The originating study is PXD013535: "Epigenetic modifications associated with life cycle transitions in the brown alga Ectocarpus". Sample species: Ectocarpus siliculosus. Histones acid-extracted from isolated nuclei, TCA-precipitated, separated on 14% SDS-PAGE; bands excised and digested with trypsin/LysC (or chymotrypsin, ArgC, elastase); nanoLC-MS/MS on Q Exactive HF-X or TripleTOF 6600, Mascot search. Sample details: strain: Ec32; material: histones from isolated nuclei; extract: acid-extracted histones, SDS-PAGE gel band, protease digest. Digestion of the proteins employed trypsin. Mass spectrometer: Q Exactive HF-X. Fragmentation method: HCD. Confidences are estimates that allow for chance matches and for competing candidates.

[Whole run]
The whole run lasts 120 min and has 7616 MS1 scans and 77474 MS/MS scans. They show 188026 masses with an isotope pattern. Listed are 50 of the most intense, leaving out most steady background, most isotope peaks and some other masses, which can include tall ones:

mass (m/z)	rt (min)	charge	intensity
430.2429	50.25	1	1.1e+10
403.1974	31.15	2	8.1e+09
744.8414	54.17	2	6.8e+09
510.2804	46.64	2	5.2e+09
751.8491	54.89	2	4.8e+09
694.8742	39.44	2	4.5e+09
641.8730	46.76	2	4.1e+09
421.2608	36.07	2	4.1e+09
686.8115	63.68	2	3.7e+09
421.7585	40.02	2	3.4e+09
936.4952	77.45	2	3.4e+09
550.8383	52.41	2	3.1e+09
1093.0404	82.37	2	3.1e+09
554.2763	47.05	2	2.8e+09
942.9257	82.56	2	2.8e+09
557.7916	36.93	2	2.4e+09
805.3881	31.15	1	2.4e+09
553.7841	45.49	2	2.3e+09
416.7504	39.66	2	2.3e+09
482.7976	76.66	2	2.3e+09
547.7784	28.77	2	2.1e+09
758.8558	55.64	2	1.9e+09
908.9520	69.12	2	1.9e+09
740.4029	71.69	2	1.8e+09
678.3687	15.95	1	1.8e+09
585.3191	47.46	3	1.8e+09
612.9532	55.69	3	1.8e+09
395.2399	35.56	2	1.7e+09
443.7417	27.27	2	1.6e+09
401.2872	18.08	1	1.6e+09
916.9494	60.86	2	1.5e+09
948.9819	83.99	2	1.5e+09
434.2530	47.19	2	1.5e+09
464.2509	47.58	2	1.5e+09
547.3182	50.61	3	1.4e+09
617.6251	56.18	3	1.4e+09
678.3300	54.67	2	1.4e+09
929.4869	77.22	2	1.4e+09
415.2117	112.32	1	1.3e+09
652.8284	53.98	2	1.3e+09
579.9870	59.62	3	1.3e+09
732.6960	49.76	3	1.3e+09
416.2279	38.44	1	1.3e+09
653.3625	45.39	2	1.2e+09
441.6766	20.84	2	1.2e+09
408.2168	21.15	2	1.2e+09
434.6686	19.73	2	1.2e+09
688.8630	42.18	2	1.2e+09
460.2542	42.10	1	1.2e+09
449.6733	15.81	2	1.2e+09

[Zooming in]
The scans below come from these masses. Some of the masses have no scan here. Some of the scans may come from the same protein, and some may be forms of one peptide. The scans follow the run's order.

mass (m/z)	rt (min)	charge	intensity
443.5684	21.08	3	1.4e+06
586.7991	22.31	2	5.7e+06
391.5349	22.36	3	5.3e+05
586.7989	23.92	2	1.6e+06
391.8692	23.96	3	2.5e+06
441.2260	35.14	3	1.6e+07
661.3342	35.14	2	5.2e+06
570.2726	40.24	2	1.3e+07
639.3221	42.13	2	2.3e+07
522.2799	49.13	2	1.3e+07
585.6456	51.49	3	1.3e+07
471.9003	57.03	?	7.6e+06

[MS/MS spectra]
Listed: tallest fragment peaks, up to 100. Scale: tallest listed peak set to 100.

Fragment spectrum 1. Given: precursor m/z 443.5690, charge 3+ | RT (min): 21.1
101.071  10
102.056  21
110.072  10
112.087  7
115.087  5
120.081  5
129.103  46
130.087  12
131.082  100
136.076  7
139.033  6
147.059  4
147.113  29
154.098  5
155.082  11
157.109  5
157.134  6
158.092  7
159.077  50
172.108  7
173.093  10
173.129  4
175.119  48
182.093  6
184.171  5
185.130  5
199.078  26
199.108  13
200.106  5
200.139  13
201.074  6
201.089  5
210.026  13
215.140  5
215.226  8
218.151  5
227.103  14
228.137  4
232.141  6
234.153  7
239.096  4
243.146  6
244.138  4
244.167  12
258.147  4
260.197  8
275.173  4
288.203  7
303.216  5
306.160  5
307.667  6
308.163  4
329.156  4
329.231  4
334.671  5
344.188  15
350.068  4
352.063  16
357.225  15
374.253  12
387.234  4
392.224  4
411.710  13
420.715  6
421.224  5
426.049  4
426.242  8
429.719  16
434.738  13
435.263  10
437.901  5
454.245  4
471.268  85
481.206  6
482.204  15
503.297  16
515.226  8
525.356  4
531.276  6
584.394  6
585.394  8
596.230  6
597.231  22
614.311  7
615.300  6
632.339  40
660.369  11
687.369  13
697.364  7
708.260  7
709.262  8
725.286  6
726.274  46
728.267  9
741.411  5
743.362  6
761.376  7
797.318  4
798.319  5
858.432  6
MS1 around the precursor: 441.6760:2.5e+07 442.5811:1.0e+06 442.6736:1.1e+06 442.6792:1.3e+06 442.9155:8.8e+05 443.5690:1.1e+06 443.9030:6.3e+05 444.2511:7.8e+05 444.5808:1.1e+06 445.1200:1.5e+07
Matched peaks:
| m/z | ion |
|---|---|
| 175.119 | y_1 |
| 303.216 | y_2 |
| 374.253 | y_3 |
| 503.297 | y_4 |
| 632.339 | y_5 |
| 761.376 | y_6 |
| 858.432 | y_7 |
| 429.719 | y_7(2+) |
| 244.138 | b_2 |
| 357.225 | b_3 |
| 471.268 | b_4 |
| 697.364 | b_6 |
| 157.109 | y_1-H2O |
| 158.092 | y_1-NH3 |
| 243.146 | y_4-H2O(2+) |
| 615.300 | y_5-NH3 |
| 307.667 | y_5-H2O(2+) |
| 308.163 | y_5-NH3(2+) |
| 743.362 | y_6-H2O |
| 420.715 | y_7-H2O(2+) |
| 454.245 | b_4-NH3 |
| 329.231 | a_3 |
| 437.901 | prec-NH3(3+) |
| 102.056 | immonium E |
| 112.087 | immonium R-NH3 |
Match: RSLNPEEEAKR [near certain]

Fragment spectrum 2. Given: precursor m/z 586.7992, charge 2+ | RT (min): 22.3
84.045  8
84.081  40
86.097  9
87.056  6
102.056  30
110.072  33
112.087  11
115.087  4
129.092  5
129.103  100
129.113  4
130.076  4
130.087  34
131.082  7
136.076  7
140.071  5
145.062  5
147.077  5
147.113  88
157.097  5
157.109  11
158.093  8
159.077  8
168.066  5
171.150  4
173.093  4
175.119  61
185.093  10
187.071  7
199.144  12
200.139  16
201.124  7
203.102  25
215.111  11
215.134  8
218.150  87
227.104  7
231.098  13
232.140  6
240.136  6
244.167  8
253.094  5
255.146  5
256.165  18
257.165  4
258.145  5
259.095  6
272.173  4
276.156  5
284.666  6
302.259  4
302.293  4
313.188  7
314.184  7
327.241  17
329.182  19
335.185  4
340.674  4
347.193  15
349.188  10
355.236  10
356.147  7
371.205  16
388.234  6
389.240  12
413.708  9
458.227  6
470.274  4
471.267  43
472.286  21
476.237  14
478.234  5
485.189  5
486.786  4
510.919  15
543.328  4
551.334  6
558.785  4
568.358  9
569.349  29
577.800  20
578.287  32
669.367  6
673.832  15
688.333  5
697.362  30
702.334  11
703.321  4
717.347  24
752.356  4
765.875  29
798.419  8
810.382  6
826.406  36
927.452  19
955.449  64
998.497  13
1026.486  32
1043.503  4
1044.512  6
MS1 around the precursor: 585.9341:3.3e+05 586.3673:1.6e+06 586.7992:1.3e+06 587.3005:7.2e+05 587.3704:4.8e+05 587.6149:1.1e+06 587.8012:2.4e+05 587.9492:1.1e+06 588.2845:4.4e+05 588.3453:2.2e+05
Compared with scan 1, the neutral mass is about 156.10 Da lighter. The peaks in common include scan 1's b_4 and b_6. Moved by the same mass: scan 1's y_2 to 147.113 (y_1 here), y_3 to 218.150 (y_2 here), y_4 to 347.193 (y_3 here), y_5 to 476.237 (y_4 here), y_7 to 702.334 (y_6 here).
Matched peaks:
| m/z | ion |
|---|---|
| 147.113 | y_1 |
| 218.150 | y_2 |
| 347.193 | y_3 |
| 476.237 | y_4 |
| 702.334 | y_6 |
| 471.267 | b_4 |
| 284.666 | b_5(2+) |
| 697.362 | b_6 |
| 349.188 | b_6(2+) |
| 826.406 | b_7 |
| 413.708 | b_7(2+) |
| 955.449 | b_8 |
| 478.234 | b_8(2+) |
| 1026.486 | b_9 |
| 129.103 | y_1-H2O |
| 130.087 | y_1-NH3 |
| 200.139 | y_2-H2O |
| 201.124 | y_2-NH3 |
| 329.182 | y_3-H2O |
| 458.227 | y_4-H2O |
| 340.674 | b_6-NH3(2+) |
| 129.113 | a_1 |
| 669.367 | a_6 |
| 927.452 | a_8 |
| 998.497 | a_9 |
| 577.800 | prec-H2O(2+) |
| 578.287 | prec-NH3(2+) |
| 227.104 | internal PE |
| 231.098 | internal EE-CO |
| 259.095 | internal EE |
| 356.147 | internal PEE |
| 485.189 | internal PEEE |
| 84.045 | immonium E-H2O |
| 84.081 | immonium K-NH3 |
| 86.097 | immonium L/I |
| 87.056 | immonium N |
| 102.056 | immonium E |
| 112.087 | immonium R-NH3 |
Match: RSLNPEEEAK [very likely]

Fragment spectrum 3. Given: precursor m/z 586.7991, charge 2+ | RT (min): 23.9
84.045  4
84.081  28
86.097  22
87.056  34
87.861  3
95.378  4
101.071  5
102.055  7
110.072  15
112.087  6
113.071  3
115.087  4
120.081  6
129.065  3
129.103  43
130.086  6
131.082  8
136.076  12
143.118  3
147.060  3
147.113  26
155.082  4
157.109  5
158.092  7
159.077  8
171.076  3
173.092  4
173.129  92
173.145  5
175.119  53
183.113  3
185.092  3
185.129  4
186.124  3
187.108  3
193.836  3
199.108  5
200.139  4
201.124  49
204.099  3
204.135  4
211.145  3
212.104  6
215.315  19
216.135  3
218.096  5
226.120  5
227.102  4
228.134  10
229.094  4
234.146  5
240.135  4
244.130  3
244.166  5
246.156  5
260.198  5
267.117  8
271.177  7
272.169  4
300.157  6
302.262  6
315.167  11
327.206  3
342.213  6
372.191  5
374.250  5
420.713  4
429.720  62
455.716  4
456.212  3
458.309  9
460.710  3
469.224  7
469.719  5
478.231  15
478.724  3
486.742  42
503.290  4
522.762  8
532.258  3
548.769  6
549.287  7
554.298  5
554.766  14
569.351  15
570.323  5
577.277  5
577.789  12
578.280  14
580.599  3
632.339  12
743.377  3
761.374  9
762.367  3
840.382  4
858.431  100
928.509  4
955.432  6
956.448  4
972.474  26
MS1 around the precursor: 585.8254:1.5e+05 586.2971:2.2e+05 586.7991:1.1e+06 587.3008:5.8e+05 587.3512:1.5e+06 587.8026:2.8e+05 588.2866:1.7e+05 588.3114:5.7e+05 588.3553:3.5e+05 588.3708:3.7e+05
Against scan 1, this peptide measures about 156.10 Da lighter. Recurring here: that scan's y_1, y_3, y_4, y_5, y_6, y_7 and y_7(2+). Shifted by that mass: that scan's b_3 to 201.124 (b_2 here), b_4 to 315.167 (b_3 here).
Matched peaks:
| m/z | ion |
|---|---|
| 175.119 | y_1 |
| 374.250 | y_3 |
| 503.290 | y_4 |
| 632.339 | y_5 |
| 761.374 | y_6 |
| 858.431 | y_7 |
| 429.720 | y_7(2+) |
| 972.474 | y_8 |
| 486.742 | y_8(2+) |
| 201.124 | b_2 |
| 315.167 | b_3 |
| 157.109 | y_1-H2O |
| 158.092 | y_1-NH3 |
| 743.377 | y_6-H2O |
| 372.191 | y_6-H2O(2+) |
| 420.713 | y_7-H2O(2+) |
| 478.231 | y_8-NH3(2+) |
| 183.113 | b_2-H2O |
| 173.129 | a_2 |
| 577.789 | prec-H2O(2+) |
| 578.280 | prec-NH3(2+) |
| 199.108 | internal PE-CO |
| 200.139 | internal AK |
| 212.104 | internal NP |
| 227.102 | internal PE |
| 228.134 | internal LN |
| 84.045 | immonium E-H2O |
| 84.081 | immonium K-NH3 |
| 86.097 | immonium L/I |
| 87.056 | immonium N |
| 102.055 | immonium E |
| 112.087 | immonium R-NH3 |
Match: SLNPEEEAKR [near certain]

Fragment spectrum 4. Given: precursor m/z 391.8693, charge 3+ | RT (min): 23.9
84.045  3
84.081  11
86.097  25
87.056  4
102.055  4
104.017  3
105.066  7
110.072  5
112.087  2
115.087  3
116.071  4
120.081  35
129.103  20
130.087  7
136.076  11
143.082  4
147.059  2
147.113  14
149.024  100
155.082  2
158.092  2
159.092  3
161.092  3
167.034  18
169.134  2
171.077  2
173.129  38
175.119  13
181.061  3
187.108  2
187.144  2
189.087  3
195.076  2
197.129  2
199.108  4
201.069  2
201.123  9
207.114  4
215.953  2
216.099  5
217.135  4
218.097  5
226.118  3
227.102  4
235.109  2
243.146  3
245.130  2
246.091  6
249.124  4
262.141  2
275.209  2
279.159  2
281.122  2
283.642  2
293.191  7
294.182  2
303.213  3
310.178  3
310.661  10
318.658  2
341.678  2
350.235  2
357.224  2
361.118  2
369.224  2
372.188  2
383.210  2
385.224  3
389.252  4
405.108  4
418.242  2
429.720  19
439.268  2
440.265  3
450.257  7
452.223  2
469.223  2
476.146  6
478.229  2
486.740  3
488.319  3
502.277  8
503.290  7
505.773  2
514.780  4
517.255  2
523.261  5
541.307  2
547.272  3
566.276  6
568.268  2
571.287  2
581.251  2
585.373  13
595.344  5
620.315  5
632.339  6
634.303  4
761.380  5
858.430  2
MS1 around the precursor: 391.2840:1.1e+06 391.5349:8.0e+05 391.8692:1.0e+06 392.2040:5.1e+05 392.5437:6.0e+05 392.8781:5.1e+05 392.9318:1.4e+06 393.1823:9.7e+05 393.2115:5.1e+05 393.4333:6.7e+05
Matched peaks:
| m/z | ion |
|---|---|
| 175.119 | y_1 |
| 303.213 | y_2 |
| 503.290 | y_4 |
| 632.339 | y_5 |
| 761.380 | y_6 |
| 858.430 | y_7 |
| 429.720 | y_7(2+) |
| 486.740 | y_8(2+) |
| 201.123 | b_2 |
| 158.092 | y_1-NH3 |
| 357.224 | y_3-NH3 |
| 243.146 | y_4-H2O(2+) |
| 372.188 | y_6-H2O(2+) |
| 478.229 | y_8-NH3(2+) |
| 173.129 | a_2 |
| 84.045 | immonium E-H2O |
| 84.081 | immonium K-NH3 |
| 86.097 | immonium L/I |
| 87.056 | immonium N |
| 102.055 | immonium E |
| 112.087 | immonium R-NH3 |
Match: SLNPEEEAKR selected as M+1 [near certain]

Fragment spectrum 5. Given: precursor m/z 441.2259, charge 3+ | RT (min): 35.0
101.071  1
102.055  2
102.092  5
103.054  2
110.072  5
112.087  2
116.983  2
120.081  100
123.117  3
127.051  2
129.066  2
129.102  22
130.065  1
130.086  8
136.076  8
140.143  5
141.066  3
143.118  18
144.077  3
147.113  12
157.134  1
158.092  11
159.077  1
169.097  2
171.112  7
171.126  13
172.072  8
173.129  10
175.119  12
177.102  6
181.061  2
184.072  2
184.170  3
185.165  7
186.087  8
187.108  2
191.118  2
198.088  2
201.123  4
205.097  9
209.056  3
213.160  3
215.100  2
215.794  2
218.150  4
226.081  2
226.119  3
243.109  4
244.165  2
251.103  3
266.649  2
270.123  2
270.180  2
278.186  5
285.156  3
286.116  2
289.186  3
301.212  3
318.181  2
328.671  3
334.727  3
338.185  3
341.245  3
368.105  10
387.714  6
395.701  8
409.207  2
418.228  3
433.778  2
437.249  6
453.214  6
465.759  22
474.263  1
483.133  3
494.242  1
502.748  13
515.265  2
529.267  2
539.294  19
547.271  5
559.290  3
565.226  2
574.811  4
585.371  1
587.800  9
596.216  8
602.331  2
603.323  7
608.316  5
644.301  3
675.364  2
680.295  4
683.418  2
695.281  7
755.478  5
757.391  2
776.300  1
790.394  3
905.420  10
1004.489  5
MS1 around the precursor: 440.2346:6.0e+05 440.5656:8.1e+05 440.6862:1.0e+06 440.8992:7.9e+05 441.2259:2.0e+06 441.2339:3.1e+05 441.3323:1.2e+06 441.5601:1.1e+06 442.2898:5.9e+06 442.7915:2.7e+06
Matched peaks:
| m/z | ion |
|---|---|
| 147.113 | y_1 |
| 218.150 | y_2 |
| 289.186 | y_3 |
| 418.228 | y_4 |
| 547.271 | y_5 |
| 675.364 | y_6 |
| 338.185 | y_6(2+) |
| 790.394 | y_7 |
| 395.701 | y_7(2+) |
| 905.420 | y_8 |
| 453.214 | y_8(2+) |
| 1004.489 | y_9 |
| 502.748 | y_9(2+) |
| 559.290 | y_10(2+) |
| 587.800 | y_11(2+) |
| 205.097 | b_2 |
| 318.181 | b_3 |
| 129.102 | y_1-H2O |
| 130.086 | y_1-NH3 |
| 201.123 | y_2-NH3 |
| 757.391 | b_7-H2O |
| 177.102 | a_2 |
| 270.180 | internal GIV |
| 102.055 | immonium E |
| 120.081 | immonium F |
Match: FGIVDDKEEAAK [near certain]

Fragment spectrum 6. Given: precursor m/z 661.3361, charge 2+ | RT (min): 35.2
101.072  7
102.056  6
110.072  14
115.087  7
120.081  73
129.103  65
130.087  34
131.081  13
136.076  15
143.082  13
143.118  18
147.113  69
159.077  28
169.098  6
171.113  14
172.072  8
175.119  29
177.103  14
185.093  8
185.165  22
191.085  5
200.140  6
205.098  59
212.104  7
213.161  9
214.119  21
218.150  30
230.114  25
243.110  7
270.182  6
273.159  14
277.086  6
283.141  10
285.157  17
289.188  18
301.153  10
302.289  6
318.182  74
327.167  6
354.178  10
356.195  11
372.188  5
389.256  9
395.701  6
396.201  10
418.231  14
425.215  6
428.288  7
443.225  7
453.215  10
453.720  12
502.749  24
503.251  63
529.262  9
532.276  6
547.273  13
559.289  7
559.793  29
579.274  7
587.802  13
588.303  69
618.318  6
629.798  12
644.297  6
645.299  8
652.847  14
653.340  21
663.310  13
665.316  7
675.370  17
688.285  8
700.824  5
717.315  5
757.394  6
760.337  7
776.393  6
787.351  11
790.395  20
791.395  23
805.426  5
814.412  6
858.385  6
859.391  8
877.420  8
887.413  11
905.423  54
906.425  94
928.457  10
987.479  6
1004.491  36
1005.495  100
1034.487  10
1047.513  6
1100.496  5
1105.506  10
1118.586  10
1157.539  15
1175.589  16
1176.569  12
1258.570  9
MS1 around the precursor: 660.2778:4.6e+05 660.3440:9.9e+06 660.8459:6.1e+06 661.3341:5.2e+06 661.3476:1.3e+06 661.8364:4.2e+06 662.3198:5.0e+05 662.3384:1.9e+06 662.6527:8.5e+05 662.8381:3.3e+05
The same neutral mass as scan 5, in a different charge state and at about the same time. Recurring here: scan 5's y_7, y_7(2+), y_8, y_8(2+), y_9, y_9(2+), y_10(2+) and y_11(2+).
Matched peaks:
| m/z | ion |
|---|---|
| 147.113 | y_1 |
| 218.150 | y_2 |
| 289.188 | y_3 |
| 418.231 | y_4 |
| 547.273 | y_5 |
| 675.370 | y_6 |
| 790.395 | y_7 |
| 395.701 | y_7(2+) |
| 905.423 | y_8 |
| 453.215 | y_8(2+) |
| 1004.491 | y_9 |
| 502.749 | y_9(2+) |
| 559.289 | y_10(2+) |
| 587.802 | y_11(2+) |
| 205.098 | b_2 |
| 318.182 | b_3 |
| 532.276 | b_5 |
| 129.103 | y_1-H2O |
| 130.087 | y_1-NH3 |
| 200.140 | y_2-H2O |
| 529.262 | y_5-H2O |
| 757.394 | b_7-H2O |
| 887.413 | b_8-NH3 |
| 1157.539 | b_11-H2O |
| 579.274 | b_11-H2O(2+) |
| 177.103 | a_2 |
| 270.182 | internal GIV |
| 102.056 | immonium E |
| 120.081 | immonium F |
Match: FGIVDDKEEAAK [near certain]

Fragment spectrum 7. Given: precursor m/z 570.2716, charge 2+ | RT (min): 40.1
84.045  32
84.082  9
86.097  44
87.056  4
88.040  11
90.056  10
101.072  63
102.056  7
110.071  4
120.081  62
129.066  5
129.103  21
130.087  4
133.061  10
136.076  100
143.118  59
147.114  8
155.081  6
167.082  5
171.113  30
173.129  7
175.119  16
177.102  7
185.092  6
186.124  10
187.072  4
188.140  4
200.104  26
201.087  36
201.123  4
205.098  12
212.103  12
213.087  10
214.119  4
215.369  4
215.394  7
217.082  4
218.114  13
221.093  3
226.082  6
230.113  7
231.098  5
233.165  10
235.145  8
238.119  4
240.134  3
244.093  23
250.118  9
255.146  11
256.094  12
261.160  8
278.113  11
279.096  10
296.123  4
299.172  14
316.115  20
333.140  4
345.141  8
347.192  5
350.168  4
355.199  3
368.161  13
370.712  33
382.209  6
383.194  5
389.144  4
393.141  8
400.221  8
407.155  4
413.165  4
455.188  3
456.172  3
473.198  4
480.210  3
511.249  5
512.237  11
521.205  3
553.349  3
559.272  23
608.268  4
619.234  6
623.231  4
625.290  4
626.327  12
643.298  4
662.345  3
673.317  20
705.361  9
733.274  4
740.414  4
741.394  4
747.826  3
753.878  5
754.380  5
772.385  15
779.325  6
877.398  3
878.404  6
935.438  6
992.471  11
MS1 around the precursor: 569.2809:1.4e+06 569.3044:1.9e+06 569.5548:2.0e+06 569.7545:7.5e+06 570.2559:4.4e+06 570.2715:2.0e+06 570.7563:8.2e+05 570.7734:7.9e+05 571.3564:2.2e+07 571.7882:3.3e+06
Matched peaks:
| m/z | ion |
|---|---|
| 147.114 | y_1 |
| 347.192 | y_3 |
| 559.272 | y_5 |
| 673.317 | y_6 |
| 772.385 | y_7 |
| 935.438 | y_8 |
| 992.471 | y_9 |
| 205.098 | b_2 |
| 368.161 | b_3 |
| 129.103 | y_1-H2O |
| 130.087 | y_1-NH3 |
| 754.380 | y_7-H2O |
| 177.102 | a_2 |
| 316.115 | internal DAE |
| 413.165 | internal PDAE |
| 84.045 | immonium E-H2O |
| 84.082 | immonium K-NH3 |
| 87.056 | immonium N |
| 88.040 | immonium D |
| 102.056 | immonium E |
| 120.081 | immonium F |
| 136.076 | immonium Y |
Match: FGYVNPDAEK [near certain]

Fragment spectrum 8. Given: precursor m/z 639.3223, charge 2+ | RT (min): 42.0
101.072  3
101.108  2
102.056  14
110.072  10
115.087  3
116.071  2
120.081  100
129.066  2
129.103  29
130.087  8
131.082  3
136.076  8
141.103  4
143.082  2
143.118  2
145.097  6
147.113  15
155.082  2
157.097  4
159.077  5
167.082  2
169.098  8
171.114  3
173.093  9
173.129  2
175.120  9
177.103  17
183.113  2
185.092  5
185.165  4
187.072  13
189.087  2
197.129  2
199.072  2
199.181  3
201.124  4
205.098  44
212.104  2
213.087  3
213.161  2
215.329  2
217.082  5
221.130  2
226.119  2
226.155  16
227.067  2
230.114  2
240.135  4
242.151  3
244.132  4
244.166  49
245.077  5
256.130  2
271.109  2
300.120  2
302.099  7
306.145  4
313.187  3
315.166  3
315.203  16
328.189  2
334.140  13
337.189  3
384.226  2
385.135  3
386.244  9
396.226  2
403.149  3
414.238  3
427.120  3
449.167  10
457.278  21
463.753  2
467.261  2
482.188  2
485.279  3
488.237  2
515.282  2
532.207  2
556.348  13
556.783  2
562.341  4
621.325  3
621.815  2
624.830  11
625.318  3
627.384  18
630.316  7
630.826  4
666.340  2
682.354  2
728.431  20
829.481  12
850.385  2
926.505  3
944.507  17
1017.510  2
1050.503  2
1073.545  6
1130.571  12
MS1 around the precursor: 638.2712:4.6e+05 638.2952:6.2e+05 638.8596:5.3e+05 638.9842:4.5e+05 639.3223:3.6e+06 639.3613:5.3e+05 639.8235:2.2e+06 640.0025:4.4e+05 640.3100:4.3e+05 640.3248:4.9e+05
Matched peaks:
| m/z | ion |
|---|---|
| 147.113 | y_1 |
| 244.166 | y_2 |
| 315.203 | y_3 |
| 386.244 | y_4 |
| 457.278 | y_5 |
| 556.348 | y_6 |
| 627.384 | y_7 |
| 728.431 | y_8 |
| 829.481 | y_9 |
| 944.507 | y_10 |
| 1073.545 | y_11 |
| 1130.571 | y_12 |
| 205.098 | b_2 |
| 334.140 | b_3 |
| 449.167 | b_4 |
| 129.103 | y_1-H2O |
| 130.087 | y_1-NH3 |
| 226.155 | y_2-H2O |
| 463.753 | y_10-H2O(2+) |
| 556.783 | y_12-H2O(2+) |
| 532.207 | b_5-H2O |
| 177.103 | a_2 |
| 306.145 | a_3 |
| 630.316 | prec-H2O(2+) |
| 115.087 | internal AA-CO |
| 141.103 | internal AP-CO |
| 143.082 | internal AA |
| 143.118 | internal AV-CO |
| 145.097 | internal TA-CO |
| 155.082 | internal TA-H2O |
| 159.077 | internal GE-CO |
| 169.098 | internal AP |
| 171.114 | internal AV |
| 173.093 | internal TA |
| 187.072 | internal GE |
| 189.087 | internal DT-CO |
| 199.072 | internal DT-H2O |
| 217.082 | internal DT |
| 227.067 | internal ED-H2O |
| 240.135 | internal AAP |
| 242.151 | internal AVA |
| 245.077 | internal ED |
| 302.099 | internal GED |
| 313.187 | internal AVAA |
| 403.149 | internal GEDT |
| 101.108 | immonium K |
| 102.056 | immonium E |
| 120.081 | immonium F |
Match: FGEDTTAVAAAPK [near certain]

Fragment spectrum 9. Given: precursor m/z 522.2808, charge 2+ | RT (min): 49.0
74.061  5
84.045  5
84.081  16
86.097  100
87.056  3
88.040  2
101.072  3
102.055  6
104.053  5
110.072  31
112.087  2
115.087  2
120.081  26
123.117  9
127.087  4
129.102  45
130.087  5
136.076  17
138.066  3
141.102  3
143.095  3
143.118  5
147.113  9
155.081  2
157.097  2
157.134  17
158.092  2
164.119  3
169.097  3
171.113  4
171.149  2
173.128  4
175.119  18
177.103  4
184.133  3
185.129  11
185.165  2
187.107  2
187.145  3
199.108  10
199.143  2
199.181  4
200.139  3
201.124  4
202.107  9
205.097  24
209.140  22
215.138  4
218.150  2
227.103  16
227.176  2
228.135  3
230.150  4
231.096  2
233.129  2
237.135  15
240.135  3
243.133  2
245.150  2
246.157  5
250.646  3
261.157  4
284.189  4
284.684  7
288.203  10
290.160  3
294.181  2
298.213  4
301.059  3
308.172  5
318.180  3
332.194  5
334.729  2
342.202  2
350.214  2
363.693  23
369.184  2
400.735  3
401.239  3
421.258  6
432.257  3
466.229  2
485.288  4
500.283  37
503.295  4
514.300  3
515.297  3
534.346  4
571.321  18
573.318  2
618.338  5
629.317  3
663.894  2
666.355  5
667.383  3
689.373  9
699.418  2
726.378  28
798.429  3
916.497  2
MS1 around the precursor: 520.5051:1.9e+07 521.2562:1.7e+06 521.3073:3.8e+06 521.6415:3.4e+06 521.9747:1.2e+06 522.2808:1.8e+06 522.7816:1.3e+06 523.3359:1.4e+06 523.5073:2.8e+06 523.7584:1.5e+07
Matched peaks:
| m/z | ion |
|---|---|
| 147.113 | y_1 |
| 261.157 | y_3 |
| 332.194 | y_4 |
| 500.283 | y_6 |
| 250.646 | y_6(2+) |
| 726.378 | y_8 |
| 363.693 | y_8(2+) |
| 205.097 | b_2 |
| 318.180 | b_3 |
| 129.102 | y_1-H2O |
| 130.087 | y_1-NH3 |
| 187.107 | y_2-NH3 |
| 177.103 | a_2 |
| 240.135 | internal PAA |
| 466.229 | internal PEPAA |
| 84.045 | immonium E-H2O |
| 84.081 | immonium K-NH3 |
| 86.097 | immonium L/I |
| 102.055 | immonium E |
| 120.081 | immonium F |
Match: FGLPEPAAGGK [near certain]
Further peaks fit a co-eluting peptide: HVAILLDTKGPEIR [z=3] - y_1 175.119, b_2 237.135, y_2 288.203, b_3 308.172, b_4 421.258, y_4 514.300, y_5 571.321, y_6 699.418

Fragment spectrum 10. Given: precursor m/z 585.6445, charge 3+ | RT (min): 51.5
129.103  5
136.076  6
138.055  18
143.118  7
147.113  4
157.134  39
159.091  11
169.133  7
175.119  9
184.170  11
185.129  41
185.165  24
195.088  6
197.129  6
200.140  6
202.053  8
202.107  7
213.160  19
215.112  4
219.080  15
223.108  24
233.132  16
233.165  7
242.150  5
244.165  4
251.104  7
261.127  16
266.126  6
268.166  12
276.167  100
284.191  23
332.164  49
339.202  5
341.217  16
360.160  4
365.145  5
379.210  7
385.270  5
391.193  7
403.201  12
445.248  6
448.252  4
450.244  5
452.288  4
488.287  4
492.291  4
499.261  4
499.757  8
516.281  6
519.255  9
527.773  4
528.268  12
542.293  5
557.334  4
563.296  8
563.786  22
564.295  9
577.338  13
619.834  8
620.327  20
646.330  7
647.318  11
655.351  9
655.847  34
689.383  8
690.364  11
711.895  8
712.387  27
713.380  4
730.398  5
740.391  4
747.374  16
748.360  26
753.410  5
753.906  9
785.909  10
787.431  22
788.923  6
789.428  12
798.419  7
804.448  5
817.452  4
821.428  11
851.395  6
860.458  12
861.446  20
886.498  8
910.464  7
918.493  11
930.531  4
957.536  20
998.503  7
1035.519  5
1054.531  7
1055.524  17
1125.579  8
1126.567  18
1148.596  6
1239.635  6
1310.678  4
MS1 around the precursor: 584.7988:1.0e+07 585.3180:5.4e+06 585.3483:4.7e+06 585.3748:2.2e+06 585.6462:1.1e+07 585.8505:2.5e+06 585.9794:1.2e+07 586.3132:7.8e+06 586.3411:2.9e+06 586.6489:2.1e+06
Matched peaks: no assignments
Match: no peptide assigned
A peptide near this m/z would explain some peaks: IAM(+15.99)LAIAGHLTQQNTR [z=3] - y_1 175.119, b_2 185.129, y_2 276.167, b_3 332.164, b_4 445.248, b_5 516.281, y_5 646.330, y_6 747.374, y_7 860.458, y_10 1125.579

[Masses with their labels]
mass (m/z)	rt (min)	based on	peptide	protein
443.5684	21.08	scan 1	RSLNPEEEAKR	SAP domain-containing protein (D8LQC6)
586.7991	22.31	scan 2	RSLNPEEEAK	SAP domain-containing protein (D8LQC6)
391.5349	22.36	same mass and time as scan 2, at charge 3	RSLNPEEEAK	SAP domain-containing protein (D8LQC6)
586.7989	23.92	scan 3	SLNPEEEAKR	SAP domain-containing protein (D8LQC6)
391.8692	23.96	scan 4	SLNPEEEAKR selected as M+1	SAP domain-containing protein (D8LQC6)
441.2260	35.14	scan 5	FGIVDDKEEAAK	SAP domain-containing protein (D8LQC6)
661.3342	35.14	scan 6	FGIVDDKEEAAK	SAP domain-containing protein (D8LQC6)
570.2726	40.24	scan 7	FGYVNPDAEK	SAP domain-containing protein (D8LQC6)
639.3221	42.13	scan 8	FGEDTTAVAAAPK	SAP domain-containing protein (D8LQC6)
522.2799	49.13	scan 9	FGLPEPAAGGK	SAP domain-containing protein (D8LQC6)
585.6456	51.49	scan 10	unknown	-
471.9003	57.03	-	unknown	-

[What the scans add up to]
- Scans 1, 2, 3, 4, 5, 6, 7, 8 and 9: 7 peptides of SAP domain-containing protein (Esi_0006_0024, D8LQC6). These scans cover residues 159-169, 174-184, 191-202, 218-227 and 253-265 of its 336 residues.